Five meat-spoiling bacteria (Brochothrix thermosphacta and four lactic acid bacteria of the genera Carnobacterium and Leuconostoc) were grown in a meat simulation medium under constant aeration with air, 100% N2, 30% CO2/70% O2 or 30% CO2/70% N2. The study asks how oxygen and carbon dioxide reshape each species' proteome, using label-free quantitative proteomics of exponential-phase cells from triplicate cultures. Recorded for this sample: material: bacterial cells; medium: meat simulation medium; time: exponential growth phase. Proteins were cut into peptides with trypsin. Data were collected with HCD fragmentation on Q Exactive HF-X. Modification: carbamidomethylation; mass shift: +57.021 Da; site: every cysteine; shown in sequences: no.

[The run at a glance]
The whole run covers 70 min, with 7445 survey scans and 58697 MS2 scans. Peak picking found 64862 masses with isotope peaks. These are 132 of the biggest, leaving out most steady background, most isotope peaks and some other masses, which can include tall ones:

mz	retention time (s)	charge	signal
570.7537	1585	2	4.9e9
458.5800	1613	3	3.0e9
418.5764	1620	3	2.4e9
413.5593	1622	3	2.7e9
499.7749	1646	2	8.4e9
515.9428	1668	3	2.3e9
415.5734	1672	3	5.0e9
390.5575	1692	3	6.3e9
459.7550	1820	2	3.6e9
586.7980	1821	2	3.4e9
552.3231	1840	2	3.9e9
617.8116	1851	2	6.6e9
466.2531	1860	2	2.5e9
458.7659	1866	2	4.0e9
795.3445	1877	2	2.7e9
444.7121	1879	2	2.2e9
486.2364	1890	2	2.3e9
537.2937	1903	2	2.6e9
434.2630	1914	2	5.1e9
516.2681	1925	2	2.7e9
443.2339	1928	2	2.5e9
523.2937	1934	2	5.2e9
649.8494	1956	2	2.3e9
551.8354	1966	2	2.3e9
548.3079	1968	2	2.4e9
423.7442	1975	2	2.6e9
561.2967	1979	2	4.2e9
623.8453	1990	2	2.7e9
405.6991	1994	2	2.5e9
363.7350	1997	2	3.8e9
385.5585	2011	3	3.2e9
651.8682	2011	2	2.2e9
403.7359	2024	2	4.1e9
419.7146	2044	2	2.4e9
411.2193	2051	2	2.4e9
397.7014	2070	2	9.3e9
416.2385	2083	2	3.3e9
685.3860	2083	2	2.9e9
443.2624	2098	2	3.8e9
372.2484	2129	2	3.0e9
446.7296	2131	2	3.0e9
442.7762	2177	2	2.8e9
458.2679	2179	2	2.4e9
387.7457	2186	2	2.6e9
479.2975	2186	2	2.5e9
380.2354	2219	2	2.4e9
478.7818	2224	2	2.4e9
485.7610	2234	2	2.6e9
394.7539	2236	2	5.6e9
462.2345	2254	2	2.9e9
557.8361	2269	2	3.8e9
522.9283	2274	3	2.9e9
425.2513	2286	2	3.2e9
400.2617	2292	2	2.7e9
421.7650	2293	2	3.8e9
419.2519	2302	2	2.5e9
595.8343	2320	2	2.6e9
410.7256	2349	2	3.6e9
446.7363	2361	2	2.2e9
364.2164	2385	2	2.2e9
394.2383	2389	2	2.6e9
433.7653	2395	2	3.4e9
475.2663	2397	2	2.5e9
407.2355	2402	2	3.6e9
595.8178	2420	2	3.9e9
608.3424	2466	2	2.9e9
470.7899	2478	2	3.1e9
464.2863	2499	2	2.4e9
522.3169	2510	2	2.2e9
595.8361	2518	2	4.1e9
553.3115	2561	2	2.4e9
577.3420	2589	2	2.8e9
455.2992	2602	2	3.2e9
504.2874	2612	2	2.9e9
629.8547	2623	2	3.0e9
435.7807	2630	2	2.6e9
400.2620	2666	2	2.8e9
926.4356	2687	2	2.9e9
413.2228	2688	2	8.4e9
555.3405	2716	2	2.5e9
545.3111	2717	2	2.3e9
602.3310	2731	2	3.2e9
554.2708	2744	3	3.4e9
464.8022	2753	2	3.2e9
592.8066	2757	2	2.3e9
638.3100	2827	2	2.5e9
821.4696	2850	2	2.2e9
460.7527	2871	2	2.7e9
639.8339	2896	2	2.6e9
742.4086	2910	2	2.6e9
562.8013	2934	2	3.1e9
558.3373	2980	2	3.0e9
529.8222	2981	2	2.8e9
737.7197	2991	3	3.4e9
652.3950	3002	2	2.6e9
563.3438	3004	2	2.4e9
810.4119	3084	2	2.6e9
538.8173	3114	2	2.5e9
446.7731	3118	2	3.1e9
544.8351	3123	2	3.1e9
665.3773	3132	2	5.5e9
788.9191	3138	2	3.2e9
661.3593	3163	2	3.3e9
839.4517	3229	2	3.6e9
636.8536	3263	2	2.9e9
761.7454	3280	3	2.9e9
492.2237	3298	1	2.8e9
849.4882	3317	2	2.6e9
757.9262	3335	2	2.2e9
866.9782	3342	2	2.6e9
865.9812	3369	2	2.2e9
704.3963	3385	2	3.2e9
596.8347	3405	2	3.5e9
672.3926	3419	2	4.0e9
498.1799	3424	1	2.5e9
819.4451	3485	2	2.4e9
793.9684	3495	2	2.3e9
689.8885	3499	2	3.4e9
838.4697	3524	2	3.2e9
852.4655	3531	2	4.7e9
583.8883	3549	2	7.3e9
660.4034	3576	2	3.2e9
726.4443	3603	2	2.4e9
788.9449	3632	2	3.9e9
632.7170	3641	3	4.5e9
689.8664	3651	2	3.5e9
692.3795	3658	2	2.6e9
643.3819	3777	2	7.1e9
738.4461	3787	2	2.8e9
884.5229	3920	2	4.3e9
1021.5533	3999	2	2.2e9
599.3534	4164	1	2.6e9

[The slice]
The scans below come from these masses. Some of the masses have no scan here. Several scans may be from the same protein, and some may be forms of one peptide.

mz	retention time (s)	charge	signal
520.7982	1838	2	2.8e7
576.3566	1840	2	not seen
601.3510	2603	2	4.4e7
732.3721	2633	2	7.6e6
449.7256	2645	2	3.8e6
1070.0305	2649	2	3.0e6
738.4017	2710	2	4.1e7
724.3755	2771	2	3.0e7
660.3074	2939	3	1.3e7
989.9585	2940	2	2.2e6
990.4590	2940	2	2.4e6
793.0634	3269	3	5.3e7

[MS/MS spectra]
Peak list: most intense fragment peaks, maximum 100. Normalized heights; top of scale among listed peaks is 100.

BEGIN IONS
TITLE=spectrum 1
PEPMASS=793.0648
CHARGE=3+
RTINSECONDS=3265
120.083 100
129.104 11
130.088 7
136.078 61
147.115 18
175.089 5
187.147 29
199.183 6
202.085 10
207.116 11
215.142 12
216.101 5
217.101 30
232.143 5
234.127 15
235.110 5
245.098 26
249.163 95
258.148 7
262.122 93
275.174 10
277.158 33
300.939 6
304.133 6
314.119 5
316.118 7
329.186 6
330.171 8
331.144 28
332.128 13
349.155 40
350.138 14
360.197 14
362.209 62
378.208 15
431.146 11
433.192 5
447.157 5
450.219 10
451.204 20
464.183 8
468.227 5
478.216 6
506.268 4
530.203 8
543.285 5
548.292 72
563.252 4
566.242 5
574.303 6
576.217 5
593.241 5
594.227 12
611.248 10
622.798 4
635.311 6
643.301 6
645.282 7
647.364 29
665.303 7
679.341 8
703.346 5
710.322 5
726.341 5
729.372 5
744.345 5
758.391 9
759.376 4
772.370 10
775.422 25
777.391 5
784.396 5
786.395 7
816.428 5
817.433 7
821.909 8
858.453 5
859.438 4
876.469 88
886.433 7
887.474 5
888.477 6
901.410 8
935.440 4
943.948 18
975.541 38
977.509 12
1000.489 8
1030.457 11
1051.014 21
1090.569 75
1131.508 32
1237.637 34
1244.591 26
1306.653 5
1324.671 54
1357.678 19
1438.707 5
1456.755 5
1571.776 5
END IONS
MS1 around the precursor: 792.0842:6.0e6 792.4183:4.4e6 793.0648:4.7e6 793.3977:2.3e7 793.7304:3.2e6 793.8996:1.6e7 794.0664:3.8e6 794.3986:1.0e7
Putative peptide: YITIDEADVLLTEEHEETTR - 0.99
Source protein: ATP-dependent helicase (BTBSAS_10292, A0A1D2L254)
Fragment assignments: Y immonium 136.08, a2+ 249.16, b2+ 277.16, internal DEA 316.12, internal TID 330.17, b3-H2O+ 360.20, b3+ 378.21, internal DEAD 431.15, y4+ 506.27, y10++ 622.80, y5+ 635.31, y11++ 679.34, y6+ 772.37, y13-H2O++ 777.39, y13++ 786.40, y14++ 821.91, y15++ 886.43, y7+ 901.41, y16-NH3++ 935.44, y16++ 943.95, y17++ 1000.49, y8+ 1030.46, y18++ 1051.01, y9+ 1131.51, y10+ 1244.59, y11+ 1357.68, y12+ 1456.76, y13+ 1571.78

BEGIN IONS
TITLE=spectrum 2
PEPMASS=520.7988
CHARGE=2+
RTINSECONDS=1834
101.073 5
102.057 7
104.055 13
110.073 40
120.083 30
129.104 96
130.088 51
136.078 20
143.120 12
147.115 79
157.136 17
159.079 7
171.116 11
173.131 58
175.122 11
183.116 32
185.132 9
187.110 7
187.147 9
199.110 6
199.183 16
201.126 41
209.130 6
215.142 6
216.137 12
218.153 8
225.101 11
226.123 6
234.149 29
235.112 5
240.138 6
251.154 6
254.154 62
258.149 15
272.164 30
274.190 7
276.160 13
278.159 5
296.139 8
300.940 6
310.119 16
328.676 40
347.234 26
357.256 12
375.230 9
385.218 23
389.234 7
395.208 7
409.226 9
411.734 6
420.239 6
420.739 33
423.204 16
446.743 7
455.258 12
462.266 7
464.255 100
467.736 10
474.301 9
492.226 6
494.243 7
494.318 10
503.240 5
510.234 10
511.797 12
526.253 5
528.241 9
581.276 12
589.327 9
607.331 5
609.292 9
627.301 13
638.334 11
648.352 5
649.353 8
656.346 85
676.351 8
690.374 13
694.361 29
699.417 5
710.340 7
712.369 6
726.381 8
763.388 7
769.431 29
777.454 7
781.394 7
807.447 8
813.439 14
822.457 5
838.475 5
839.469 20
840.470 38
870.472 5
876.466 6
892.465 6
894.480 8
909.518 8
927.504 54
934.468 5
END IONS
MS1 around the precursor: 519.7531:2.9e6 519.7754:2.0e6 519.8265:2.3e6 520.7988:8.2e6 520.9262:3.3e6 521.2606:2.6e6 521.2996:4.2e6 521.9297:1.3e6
Putative peptide: ISALHGDLSK - 0.99
Source protein: ATP-dependent helicase (BTBSAS_10292, A0A1D2L254)
Fragment assignments: H immonium 110.07, y1-H2O+ 129.10, y1-NH3+ 130.09, y1+ 147.12, internal AL-CO 157.14, internal SA 159.08, a2+ 173.13, b2-H2O+ 183.12, internal AL 185.13, b2+ 201.13, y2-H2O+ 216.14, y2+ 234.15, internal LH 251.15, b3-H2O+ 254.15, b3+ 272.16, internal HGD 310.12, y6++ 328.68, y3+ 347.23, y7++ 385.22, internal SALH 409.23, y8-H2O++ 411.73, y8++ 420.74, internal LHGD 423.20, y4+ 462.27, y9++ 464.26, precursor-H2O++ 511.80, y6-H2O+ 638.33, y6+ 656.35, b7-H2O+ 676.35, b7+ 694.36, y7+ 769.43, b8+ 807.45, y8-H2O+ 822.46, y8+ 840.47, b9-H2O+ 876.47, b9+ 894.48, y9+ 927.50
Likely interfering peptide: VASHMTPM[Oxidation]TDVVEK, charge 3, m/z 520.93; its peaks: b2+ 171.12, b3+ 258.15, y2+ 276.16, y3+ 375.23, b4+ 395.21, y4+ 474.30, b5+ 526.25, y5+ 589.33, b6+ 627.30, y6+ 690.37, y8+ 934.47

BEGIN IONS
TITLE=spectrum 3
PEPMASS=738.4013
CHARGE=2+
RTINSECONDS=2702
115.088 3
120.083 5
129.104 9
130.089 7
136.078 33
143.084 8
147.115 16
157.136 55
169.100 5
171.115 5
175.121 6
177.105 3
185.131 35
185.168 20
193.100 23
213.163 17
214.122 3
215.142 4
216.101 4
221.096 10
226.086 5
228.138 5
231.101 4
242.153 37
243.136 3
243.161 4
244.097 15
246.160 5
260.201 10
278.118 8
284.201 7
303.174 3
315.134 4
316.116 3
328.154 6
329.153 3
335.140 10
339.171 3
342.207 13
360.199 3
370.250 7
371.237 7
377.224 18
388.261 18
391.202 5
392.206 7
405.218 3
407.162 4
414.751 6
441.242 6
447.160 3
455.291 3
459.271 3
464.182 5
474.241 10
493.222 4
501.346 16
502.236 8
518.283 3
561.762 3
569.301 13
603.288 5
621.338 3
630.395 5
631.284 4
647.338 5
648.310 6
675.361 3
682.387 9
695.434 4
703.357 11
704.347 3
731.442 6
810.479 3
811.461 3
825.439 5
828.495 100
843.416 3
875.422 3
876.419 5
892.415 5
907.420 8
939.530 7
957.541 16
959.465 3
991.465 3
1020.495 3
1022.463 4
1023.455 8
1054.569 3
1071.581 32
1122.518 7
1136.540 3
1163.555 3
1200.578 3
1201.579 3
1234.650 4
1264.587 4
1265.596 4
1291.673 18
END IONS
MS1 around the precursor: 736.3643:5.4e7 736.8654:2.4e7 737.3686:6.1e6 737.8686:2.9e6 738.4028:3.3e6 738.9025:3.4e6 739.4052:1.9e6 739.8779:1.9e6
Putative peptide: ALGYNEPTEIQIK - 0.99
Source protein: ATP-dependent helicase (BTBSAS_10292, A0A1D2L254)
Fragment assignments: y1-H2O+ 129.10, y1-NH3+ 130.09, Y immonium 136.08, y1+ 147.12, a2+ 157.14, internal LG 171.12, b2+ 185.13, internal GY-CO 193.10, internal EI-CO 215.14, internal NE-CO 216.10, internal GY 221.10, internal NE-H2O 226.09, internal TE 231.10, b3+ 242.15, internal EI 243.14, internal NE 244.10, y2+ 260.20, internal YN 278.12, internal EPT 328.15, internal GYN 335.14, y3-H2O+ 370.25, y3-NH3+ 371.24, a4+ 377.22, y3+ 388.26, b4+ 405.22, internal YNE 407.16, y7++ 414.75, internal PTEI 441.24, internal GYNE 464.18, y4+ 501.35, b5-NH3+ 502.24, internal PTEIQ 569.30, y5+ 630.40, b6-NH3+ 631.28, b6+ 648.31, internal PTEIQI 682.39, y6+ 731.44, y7-H2O+ 810.48, y7-NH3+ 811.46, y7+ 828.50, y8-H2O+ 939.53, y8+ 957.54, y9+ 1071.58, y10+ 1234.65, y11+ 1291.67

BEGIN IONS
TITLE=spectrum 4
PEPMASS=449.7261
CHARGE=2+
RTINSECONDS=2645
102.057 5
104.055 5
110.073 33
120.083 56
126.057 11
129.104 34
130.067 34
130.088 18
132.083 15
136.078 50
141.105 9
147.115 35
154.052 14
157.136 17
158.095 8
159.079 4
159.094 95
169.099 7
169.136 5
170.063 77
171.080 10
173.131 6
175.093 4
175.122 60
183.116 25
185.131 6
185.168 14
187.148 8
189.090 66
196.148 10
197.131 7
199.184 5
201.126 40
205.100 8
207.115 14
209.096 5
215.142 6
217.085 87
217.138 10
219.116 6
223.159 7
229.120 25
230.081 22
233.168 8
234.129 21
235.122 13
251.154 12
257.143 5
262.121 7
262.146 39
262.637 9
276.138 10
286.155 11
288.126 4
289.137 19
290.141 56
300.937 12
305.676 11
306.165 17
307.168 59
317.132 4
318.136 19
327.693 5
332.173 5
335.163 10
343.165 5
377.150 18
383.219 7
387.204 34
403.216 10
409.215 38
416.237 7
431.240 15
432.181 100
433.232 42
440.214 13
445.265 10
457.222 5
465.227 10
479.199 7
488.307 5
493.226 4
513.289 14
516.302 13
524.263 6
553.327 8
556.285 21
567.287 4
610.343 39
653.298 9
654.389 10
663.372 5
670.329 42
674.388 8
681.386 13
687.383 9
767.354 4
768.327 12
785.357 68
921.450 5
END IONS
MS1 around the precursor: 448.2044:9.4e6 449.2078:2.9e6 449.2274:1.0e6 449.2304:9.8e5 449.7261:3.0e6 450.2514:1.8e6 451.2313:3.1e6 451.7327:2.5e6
Putative peptide: LDNFFDK - 0.98
Source protein: ATP-dependent helicase (BTBSAS_10292, A0A1D2L254)
Fragment assignments: F immonium 120.08, y1-H2O+ 129.10, y1-NH3+ 130.09, y1+ 147.12, a2+ 201.13, b2+ 229.12, y2+ 262.15, b3+ 343.17, y3+ 409.22, y4+ 556.29, y5-NH3+ 653.30, y5+ 670.33, y6-H2O+ 767.35, y6-NH3+ 768.33, y6+ 785.36

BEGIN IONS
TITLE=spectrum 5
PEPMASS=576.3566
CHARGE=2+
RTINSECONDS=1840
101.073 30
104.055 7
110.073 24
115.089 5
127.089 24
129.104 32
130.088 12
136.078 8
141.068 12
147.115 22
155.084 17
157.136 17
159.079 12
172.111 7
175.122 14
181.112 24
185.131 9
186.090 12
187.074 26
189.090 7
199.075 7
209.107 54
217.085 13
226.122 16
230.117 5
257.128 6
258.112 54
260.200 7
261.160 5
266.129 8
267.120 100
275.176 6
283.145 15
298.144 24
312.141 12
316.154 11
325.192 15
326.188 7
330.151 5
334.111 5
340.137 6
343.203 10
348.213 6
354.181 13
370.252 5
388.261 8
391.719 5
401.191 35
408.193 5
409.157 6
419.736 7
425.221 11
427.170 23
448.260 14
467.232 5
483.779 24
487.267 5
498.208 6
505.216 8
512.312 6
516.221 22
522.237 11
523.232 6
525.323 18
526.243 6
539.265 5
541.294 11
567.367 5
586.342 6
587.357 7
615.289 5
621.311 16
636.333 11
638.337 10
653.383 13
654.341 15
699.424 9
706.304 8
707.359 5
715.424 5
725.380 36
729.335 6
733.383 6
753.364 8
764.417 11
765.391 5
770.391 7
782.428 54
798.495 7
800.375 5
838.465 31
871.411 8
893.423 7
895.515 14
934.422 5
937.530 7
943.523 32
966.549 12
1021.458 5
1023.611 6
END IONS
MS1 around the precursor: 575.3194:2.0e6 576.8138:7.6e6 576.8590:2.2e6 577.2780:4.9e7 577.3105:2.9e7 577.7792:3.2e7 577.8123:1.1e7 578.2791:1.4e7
Putative peptide: KPQVLVGTPGR - 0.90
Source protein: ATP-dependent helicase (BTBSAS_10292, A0A1D2L254)
Fragment assignments: Q immonium 101.07, y1+ 175.12, b5-NH3++ 275.18, y5+ 487.27, y10++ 512.31, y6+ 586.34, y7+ 699.42, y8+ 798.50, y10+ 1023.61

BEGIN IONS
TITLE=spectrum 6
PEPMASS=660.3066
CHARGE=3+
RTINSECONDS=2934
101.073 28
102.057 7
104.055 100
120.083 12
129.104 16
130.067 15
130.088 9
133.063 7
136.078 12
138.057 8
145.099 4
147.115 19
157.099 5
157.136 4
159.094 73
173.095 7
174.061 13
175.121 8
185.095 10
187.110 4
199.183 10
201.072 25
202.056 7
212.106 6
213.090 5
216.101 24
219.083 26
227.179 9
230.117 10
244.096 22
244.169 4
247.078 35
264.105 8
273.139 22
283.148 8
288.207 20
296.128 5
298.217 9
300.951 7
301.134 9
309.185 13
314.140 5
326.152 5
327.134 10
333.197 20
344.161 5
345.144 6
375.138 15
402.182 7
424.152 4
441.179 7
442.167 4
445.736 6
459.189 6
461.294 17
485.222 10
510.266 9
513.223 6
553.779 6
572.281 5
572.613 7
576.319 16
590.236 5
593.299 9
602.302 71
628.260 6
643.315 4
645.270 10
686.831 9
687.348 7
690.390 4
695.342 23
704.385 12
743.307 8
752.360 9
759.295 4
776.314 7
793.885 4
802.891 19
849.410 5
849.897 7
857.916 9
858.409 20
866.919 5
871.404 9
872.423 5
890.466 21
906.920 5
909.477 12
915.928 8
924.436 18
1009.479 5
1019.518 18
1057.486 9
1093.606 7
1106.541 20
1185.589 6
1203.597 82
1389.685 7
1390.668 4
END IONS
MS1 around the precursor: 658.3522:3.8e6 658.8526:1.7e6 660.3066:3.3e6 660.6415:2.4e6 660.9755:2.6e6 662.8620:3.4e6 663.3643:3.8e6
Putative peptide: MDQTNWPSEWQDKWK - 0.99
Source protein: ATP-dependent helicase (BTBSAS_10292, A0A1D2L254)
Fragment assignments: Q immonium 101.07, E immonium 102.06, M immonium 104.06, y1-H2O+ 129.10, y1-NH3+ 130.09, y1+ 147.12, internal PS-CO 157.10, W immonium 159.09, internal PS 185.10, internal QT-H2O 212.11, internal TN 216.10, a2+ 219.08, internal QT 230.12, internal DQ 244.10, b2+ 247.08, internal NW-CO 273.14, internal PSE-H2O 296.13, internal NW 301.13, internal PSE 314.14, internal QTN-H2O 326.15, internal DQT-H2O 327.13, y2+ 333.20, internal QTN 344.16, internal DQT 345.14, b3+ 375.14, internal TNW 402.18, y6++ 445.74, internal DQTN 459.19, y3+ 461.29, internal NWPS 485.22, y8++ 553.78, y4+ 576.32, b5+ 590.24, y9-H2O++ 593.30, y9++ 602.30, y10-NH3++ 686.83, y10++ 695.34, y5+ 704.39, internal PSEWQD 743.31, y11++ 752.36, b6-NH3+ 759.30, b6+ 776.31, y12-H2O++ 793.89, y12++ 802.89, y13-H2O++ 857.92, y13-NH3++ 858.41, y13++ 866.92, y6+ 890.47, y14-NH3++ 915.93, y14++ 924.44, y7+ 1019.52, y8+ 1106.54, y9-H2O+ 1185.59, y9+ 1203.60, y10+ 1389.69

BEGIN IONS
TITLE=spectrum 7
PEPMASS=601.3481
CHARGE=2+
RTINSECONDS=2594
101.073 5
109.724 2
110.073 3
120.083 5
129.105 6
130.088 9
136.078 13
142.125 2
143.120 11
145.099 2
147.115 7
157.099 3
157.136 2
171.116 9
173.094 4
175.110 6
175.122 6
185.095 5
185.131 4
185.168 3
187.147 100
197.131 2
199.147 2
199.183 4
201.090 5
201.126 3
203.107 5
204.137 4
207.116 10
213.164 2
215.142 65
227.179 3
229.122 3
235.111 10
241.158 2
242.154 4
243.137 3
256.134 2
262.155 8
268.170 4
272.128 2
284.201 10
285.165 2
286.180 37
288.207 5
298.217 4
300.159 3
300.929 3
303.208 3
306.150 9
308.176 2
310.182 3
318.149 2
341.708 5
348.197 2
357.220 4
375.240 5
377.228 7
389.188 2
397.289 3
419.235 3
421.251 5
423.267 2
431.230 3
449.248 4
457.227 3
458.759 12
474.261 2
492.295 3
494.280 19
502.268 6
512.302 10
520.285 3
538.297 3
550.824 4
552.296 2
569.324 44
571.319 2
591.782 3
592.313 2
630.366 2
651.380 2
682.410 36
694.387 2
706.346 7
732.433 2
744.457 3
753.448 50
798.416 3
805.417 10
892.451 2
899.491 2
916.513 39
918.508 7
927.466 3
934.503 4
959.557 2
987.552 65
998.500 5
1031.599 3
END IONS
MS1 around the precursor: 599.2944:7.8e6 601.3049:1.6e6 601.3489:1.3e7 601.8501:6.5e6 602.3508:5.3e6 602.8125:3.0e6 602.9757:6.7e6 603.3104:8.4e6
Putative peptide: TLAYALGHLSR - 0.99
Source protein: ATP-dependent helicase (BTBSAS_10292, A0A1D2L254)
Fragment assignments: H immonium 110.07, Y immonium 136.08, internal LG-CO 143.12, internal LA-CO 157.14, internal LG 171.12, y1+ 175.12, internal LA 185.13, a2+ 187.15, b2-H2O+ 197.13, internal LS 201.13, internal AY-CO 207.12, b2+ 215.14, internal AY 235.11, internal ALG 242.15, y2+ 262.16, b3-H2O+ 268.17, y5++ 285.17, b3+ 286.18, internal AYA 306.15, internal LGH 308.18, y6++ 341.71, internal LAY 348.20, y3+ 375.24, y7++ 377.23, internal LAYA 419.24, a4+ 421.25, b4+ 449.25, y8++ 458.76, y9++ 494.28, y4+ 512.30, b5+ 520.29, y10++ 550.82, y5-NH3+ 552.30, y5+ 569.32, y6+ 682.41, y7+ 753.45, y8-NH3+ 899.49, y8+ 916.51, y9+ 987.55

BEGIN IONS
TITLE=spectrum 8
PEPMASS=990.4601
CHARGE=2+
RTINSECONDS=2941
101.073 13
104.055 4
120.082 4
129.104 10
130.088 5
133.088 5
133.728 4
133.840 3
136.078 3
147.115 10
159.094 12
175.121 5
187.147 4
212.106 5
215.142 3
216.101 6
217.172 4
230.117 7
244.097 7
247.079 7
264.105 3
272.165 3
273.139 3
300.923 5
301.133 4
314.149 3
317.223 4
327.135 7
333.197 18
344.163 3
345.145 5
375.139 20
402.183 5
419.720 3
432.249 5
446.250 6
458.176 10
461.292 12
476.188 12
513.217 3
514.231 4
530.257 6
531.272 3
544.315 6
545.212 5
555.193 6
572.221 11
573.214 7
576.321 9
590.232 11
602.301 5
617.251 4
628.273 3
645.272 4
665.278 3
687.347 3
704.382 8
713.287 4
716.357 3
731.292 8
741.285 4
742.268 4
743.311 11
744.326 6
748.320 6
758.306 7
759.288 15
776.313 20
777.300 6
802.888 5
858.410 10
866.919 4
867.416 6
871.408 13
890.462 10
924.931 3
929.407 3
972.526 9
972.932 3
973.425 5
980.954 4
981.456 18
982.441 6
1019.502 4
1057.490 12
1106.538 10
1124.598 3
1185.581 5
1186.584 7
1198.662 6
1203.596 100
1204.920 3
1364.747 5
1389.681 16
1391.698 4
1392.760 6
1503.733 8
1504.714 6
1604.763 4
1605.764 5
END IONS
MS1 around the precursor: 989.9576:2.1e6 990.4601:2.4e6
Putative peptide: MDQTNWPSEWQDKWK via the M+1 peak - 0.99
Source protein: ATP-dependent helicase (BTBSAS_10292, A0A1D2L254)
Fragment assignments: Q immonium 101.07, M immonium 104.06, y1-H2O+ 129.10, y1-NH3+ 130.09, y1+ 147.12, W immonium 159.09, internal QT-H2O 212.11, internal TN 216.10, internal QT 230.12, internal DQ 244.10, b2+ 247.08, internal NW-CO 273.14, internal NW 301.13, internal DQT-H2O 327.14, y2+ 333.20, internal QTN 344.16, internal DQT 345.15, b3+ 375.14, internal TNW 402.18, b4-H2O+ 458.18, y3+ 461.29, b4+ 476.19, b5-H2O+ 572.22, y4+ 576.32, b5+ 590.23, y9++ 602.30, y5+ 704.38, internal PSEWQD 743.31, a6+ 748.32, b6-H2O+ 758.31, b6-NH3+ 759.29, b6+ 776.31, y12++ 802.89, y13-NH3++ 858.41, y13++ 866.92, y13++ isotope 867.42, y6+ 890.46, precursor-H2O++ 980.95, precursor-H2O++ isotope 981.46, y7+ 1019.50, y8+ 1106.54, y9-H2O+ 1185.58, y9-H2O+ isotope 1186.58, y9+ 1203.60, y10+ 1389.68, y11+ 1503.73, y12+ 1604.76, y12+ isotope 1605.76

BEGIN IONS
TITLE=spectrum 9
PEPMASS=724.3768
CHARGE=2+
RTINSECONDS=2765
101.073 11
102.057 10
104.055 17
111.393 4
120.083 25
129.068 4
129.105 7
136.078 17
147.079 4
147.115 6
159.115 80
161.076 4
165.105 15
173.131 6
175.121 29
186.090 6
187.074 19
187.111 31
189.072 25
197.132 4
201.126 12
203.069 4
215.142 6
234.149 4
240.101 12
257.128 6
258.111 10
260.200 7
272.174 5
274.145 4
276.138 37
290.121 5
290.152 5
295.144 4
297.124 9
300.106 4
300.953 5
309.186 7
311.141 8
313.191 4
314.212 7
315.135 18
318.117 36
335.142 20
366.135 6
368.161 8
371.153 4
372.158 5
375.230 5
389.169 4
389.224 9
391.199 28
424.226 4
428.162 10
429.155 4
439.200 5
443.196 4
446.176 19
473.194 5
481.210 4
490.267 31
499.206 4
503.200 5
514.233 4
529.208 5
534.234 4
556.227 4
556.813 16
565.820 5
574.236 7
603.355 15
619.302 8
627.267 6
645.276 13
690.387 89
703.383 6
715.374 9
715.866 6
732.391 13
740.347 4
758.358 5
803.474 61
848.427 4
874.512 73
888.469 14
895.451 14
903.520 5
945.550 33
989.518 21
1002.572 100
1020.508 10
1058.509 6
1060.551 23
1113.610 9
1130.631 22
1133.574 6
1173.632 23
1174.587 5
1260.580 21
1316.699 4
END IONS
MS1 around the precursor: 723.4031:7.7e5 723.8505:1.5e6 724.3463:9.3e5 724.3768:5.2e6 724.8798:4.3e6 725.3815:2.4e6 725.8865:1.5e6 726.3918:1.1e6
Putative peptide: MGEQGAAISLVTDR - 0.99
Source protein: ATP-dependent helicase (BTBSAS_10292, A0A1D2L254)
Fragment assignments: Q immonium 101.07, E immonium 102.06, M immonium 104.06, internal GA 129.07, a2+ 161.08, internal IS-CO 173.13, y1+ 175.12, internal QG 186.09, internal GE 187.07, b2+ 189.07, internal IS 201.13, internal EQ-H2O 240.10, internal QGA 257.13, internal EQ 258.11, a3+ 290.12, y2+ 290.15, internal GEQ-H2O 297.12, b3-H2O+ 300.11, internal GAAI 313.19, internal ISL 314.21, internal GEQ 315.14, b3+ 318.12, internal GEQG 372.16, y3+ 391.20, b4-H2O+ 428.16, b4-NH3+ 429.16, b4+ 446.18, y4+ 490.27, b5+ 503.20, b6-H2O+ 556.23, y11-H2O++ 556.81, y11++ 565.82, b6+ 574.24, y5+ 603.36, b7-H2O+ 627.27, b7+ 645.28, y6+ 690.39, precursor-H2O++ 715.37, precursor-NH3++ 715.87, b8-H2O+ 740.35, b8+ 758.36, y7+ 803.47, y8+ 874.51, y9+ 945.55, y10+ 1002.57, y11-NH3+ 1113.61, y11+ 1130.63, y13+ 1316.70
Likely interfering peptide: SVSDYYLEDDIK, charge 2, m/z 723.85; its peaks: y1+ 147.12, b2+ 187.11, y2+ 260.20, b3+ 274.15, y3+ 375.23, y5+ 619.30, y6+ 732.39, y7+ 895.45, y10+ 1260.58

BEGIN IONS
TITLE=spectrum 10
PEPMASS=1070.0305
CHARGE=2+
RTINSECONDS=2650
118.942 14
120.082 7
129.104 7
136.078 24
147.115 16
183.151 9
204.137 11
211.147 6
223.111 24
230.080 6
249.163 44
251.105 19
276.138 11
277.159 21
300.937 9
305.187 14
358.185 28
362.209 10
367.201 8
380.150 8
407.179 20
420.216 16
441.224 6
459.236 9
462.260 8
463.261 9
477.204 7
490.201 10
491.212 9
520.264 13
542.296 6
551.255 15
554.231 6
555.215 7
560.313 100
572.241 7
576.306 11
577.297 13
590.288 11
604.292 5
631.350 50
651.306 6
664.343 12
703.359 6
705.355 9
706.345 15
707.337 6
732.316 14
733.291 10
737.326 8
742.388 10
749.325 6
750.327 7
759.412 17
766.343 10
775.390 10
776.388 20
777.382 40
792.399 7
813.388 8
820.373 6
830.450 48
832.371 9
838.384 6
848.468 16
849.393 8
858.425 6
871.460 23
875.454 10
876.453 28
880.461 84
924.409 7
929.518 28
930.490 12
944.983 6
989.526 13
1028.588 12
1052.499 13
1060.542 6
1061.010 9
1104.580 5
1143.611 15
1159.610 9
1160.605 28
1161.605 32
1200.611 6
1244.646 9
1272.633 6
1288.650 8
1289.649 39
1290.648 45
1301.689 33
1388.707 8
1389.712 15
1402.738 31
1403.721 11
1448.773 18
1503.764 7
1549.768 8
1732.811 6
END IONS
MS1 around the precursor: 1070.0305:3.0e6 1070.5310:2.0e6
Putative peptide: SYEPLM[Oxidation]TGTDVVAQAPTGTGK - 0.99
Source protein: ATP-dependent helicase (BTBSAS_10292, A0A1D2L254)
Fragment assignments: y1-H2O+ 129.10, Y immonium 136.08, y1+ 147.12, internal PL-CO 183.15, y2+ 204.14, internal PL 211.15, a2+ 223.11, b2+ 251.11, y3+ 305.19, internal PLM[Oxidation] 358.19, y4+ 362.21, b3+ 380.15, internal PLM[Oxidation]T 459.24, y5+ 463.26, b4+ 477.20, y6-H2O+ 542.30, y6+ 560.31, b5+ 590.29, y7+ 631.35, b6+ 737.33, y8-NH3+ 742.39, y8+ 759.41, y16++ 775.39, b7-H2O+ 820.37, y9+ 830.45, b7+ 838.38, y18-H2O++ 871.46, y18++ 880.46, y10+ 929.52, y19++ 944.98, y11+ 1028.59, y12+ 1143.61, y14+ 1301.69, y15+ 1402.74, y16+ 1549.77

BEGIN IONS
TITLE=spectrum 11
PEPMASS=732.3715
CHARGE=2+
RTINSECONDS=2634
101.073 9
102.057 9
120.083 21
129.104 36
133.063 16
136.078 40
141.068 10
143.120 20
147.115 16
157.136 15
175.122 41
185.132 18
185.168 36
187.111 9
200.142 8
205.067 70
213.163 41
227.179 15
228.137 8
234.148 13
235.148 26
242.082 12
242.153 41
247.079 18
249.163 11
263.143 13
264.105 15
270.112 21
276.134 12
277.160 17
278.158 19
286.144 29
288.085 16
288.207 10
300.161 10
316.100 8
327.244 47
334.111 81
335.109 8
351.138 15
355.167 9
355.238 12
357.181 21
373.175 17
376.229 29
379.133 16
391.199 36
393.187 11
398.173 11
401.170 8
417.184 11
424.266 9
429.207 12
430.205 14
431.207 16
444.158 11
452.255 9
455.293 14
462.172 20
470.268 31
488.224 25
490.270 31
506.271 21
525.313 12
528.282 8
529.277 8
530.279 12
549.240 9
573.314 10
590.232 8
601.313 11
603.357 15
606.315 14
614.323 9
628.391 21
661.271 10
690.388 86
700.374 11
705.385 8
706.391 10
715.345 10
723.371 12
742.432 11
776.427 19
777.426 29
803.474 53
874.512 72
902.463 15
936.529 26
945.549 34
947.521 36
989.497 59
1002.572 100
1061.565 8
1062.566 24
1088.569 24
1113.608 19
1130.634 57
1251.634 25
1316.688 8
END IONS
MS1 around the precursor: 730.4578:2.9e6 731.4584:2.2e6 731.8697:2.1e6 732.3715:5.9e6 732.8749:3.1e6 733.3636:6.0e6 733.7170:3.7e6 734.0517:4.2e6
Relative to scan 9, this peptide measures about 15.99 Da heavier. Recurring here: that scan's y4+, y5+, y6+, y7+, y8+, y9+, y10+ and y11+. Shifted by that mass: scan 9's b2+ to 205.07, b3+ to 334.11, b4+ to 462.17, b6+ to 590.23, b7+ to 661.27.
Putative peptide: M[Oxidation]GEQGAAISLVTDR - 0.99
Source protein: ATP-dependent helicase (BTBSAS_10292, A0A1D2L254)
Fragment assignments: Q immonium 101.07, E immonium 102.06, b2-CH4SO+ 141.07, y1+ 175.12, b2+ 205.07, b3-CH4SO+ 270.11, b3-H2O+ 316.10, b3+ 334.11, y3+ 391.20, b4-CH4SO+ 398.17, b4-H2O+ 444.16, b4+ 462.17, y4+ 490.27, b6+ 590.23, y5+ 603.36, b7+ 661.27, y6+ 690.39, precursor-CH4SO++ 700.37, precursor-H2O++ 723.37, y7+ 803.47, y8+ 874.51, y9+ 945.55, y10+ 1002.57, y11-NH3+ 1113.61, y11+ 1130.63
Likely interfering peptide: IVYVSCNPATLAR, charge 2, m/z 732.40; its peaks: b2+ 213.16, b3+ 376.23, y6+ 628.39, y7+ 742.43, y8+ 902.46, y9+ 989.50, y10+ 1088.57, y11+ 1251.63

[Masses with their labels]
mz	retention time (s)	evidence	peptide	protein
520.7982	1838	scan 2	ISALHGDLSK	ATP-dependent helicase (A0A1D2L254)
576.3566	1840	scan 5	KPQVLVGTPGR	ATP-dependent helicase (A0A1D2L254)
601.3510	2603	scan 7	TLAYALGHLSR	ATP-dependent helicase (A0A1D2L254)
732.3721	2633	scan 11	M[Oxidation]GEQGAAISLVTDR	ATP-dependent helicase (A0A1D2L254)
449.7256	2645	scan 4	LDNFFDK	ATP-dependent helicase (A0A1D2L254)
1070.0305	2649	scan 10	SYEPLM[Oxidation]TGTDVVAQAPTGTGK	ATP-dependent helicase (A0A1D2L254)
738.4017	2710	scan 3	ALGYNEPTEIQIK	ATP-dependent helicase (A0A1D2L254)
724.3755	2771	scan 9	MGEQGAAISLVTDR	ATP-dependent helicase (A0A1D2L254)
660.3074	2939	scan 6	MDQTNWPSEWQDKWK	ATP-dependent helicase (A0A1D2L254)
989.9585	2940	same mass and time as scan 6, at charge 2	MDQTNWPSEWQDKWK	ATP-dependent helicase (A0A1D2L254)
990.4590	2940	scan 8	MDQTNWPSEWQDKWK via the M+1 peak	ATP-dependent helicase (A0A1D2L254)
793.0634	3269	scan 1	YITIDEADVLLTEEHEETTR	ATP-dependent helicase (A0A1D2L254)

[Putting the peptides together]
- Scans 1, 2, 3, 4, 5, 6, 7, 8, 9, 10 and 11: 9 peptides of ATP-dependent helicase (BTBSAS_10292, A0A1D2L254). These scans cover residues 1-60, 115-125, 142-161, 184-190, 261-270 and 328-341 of its 374 residues.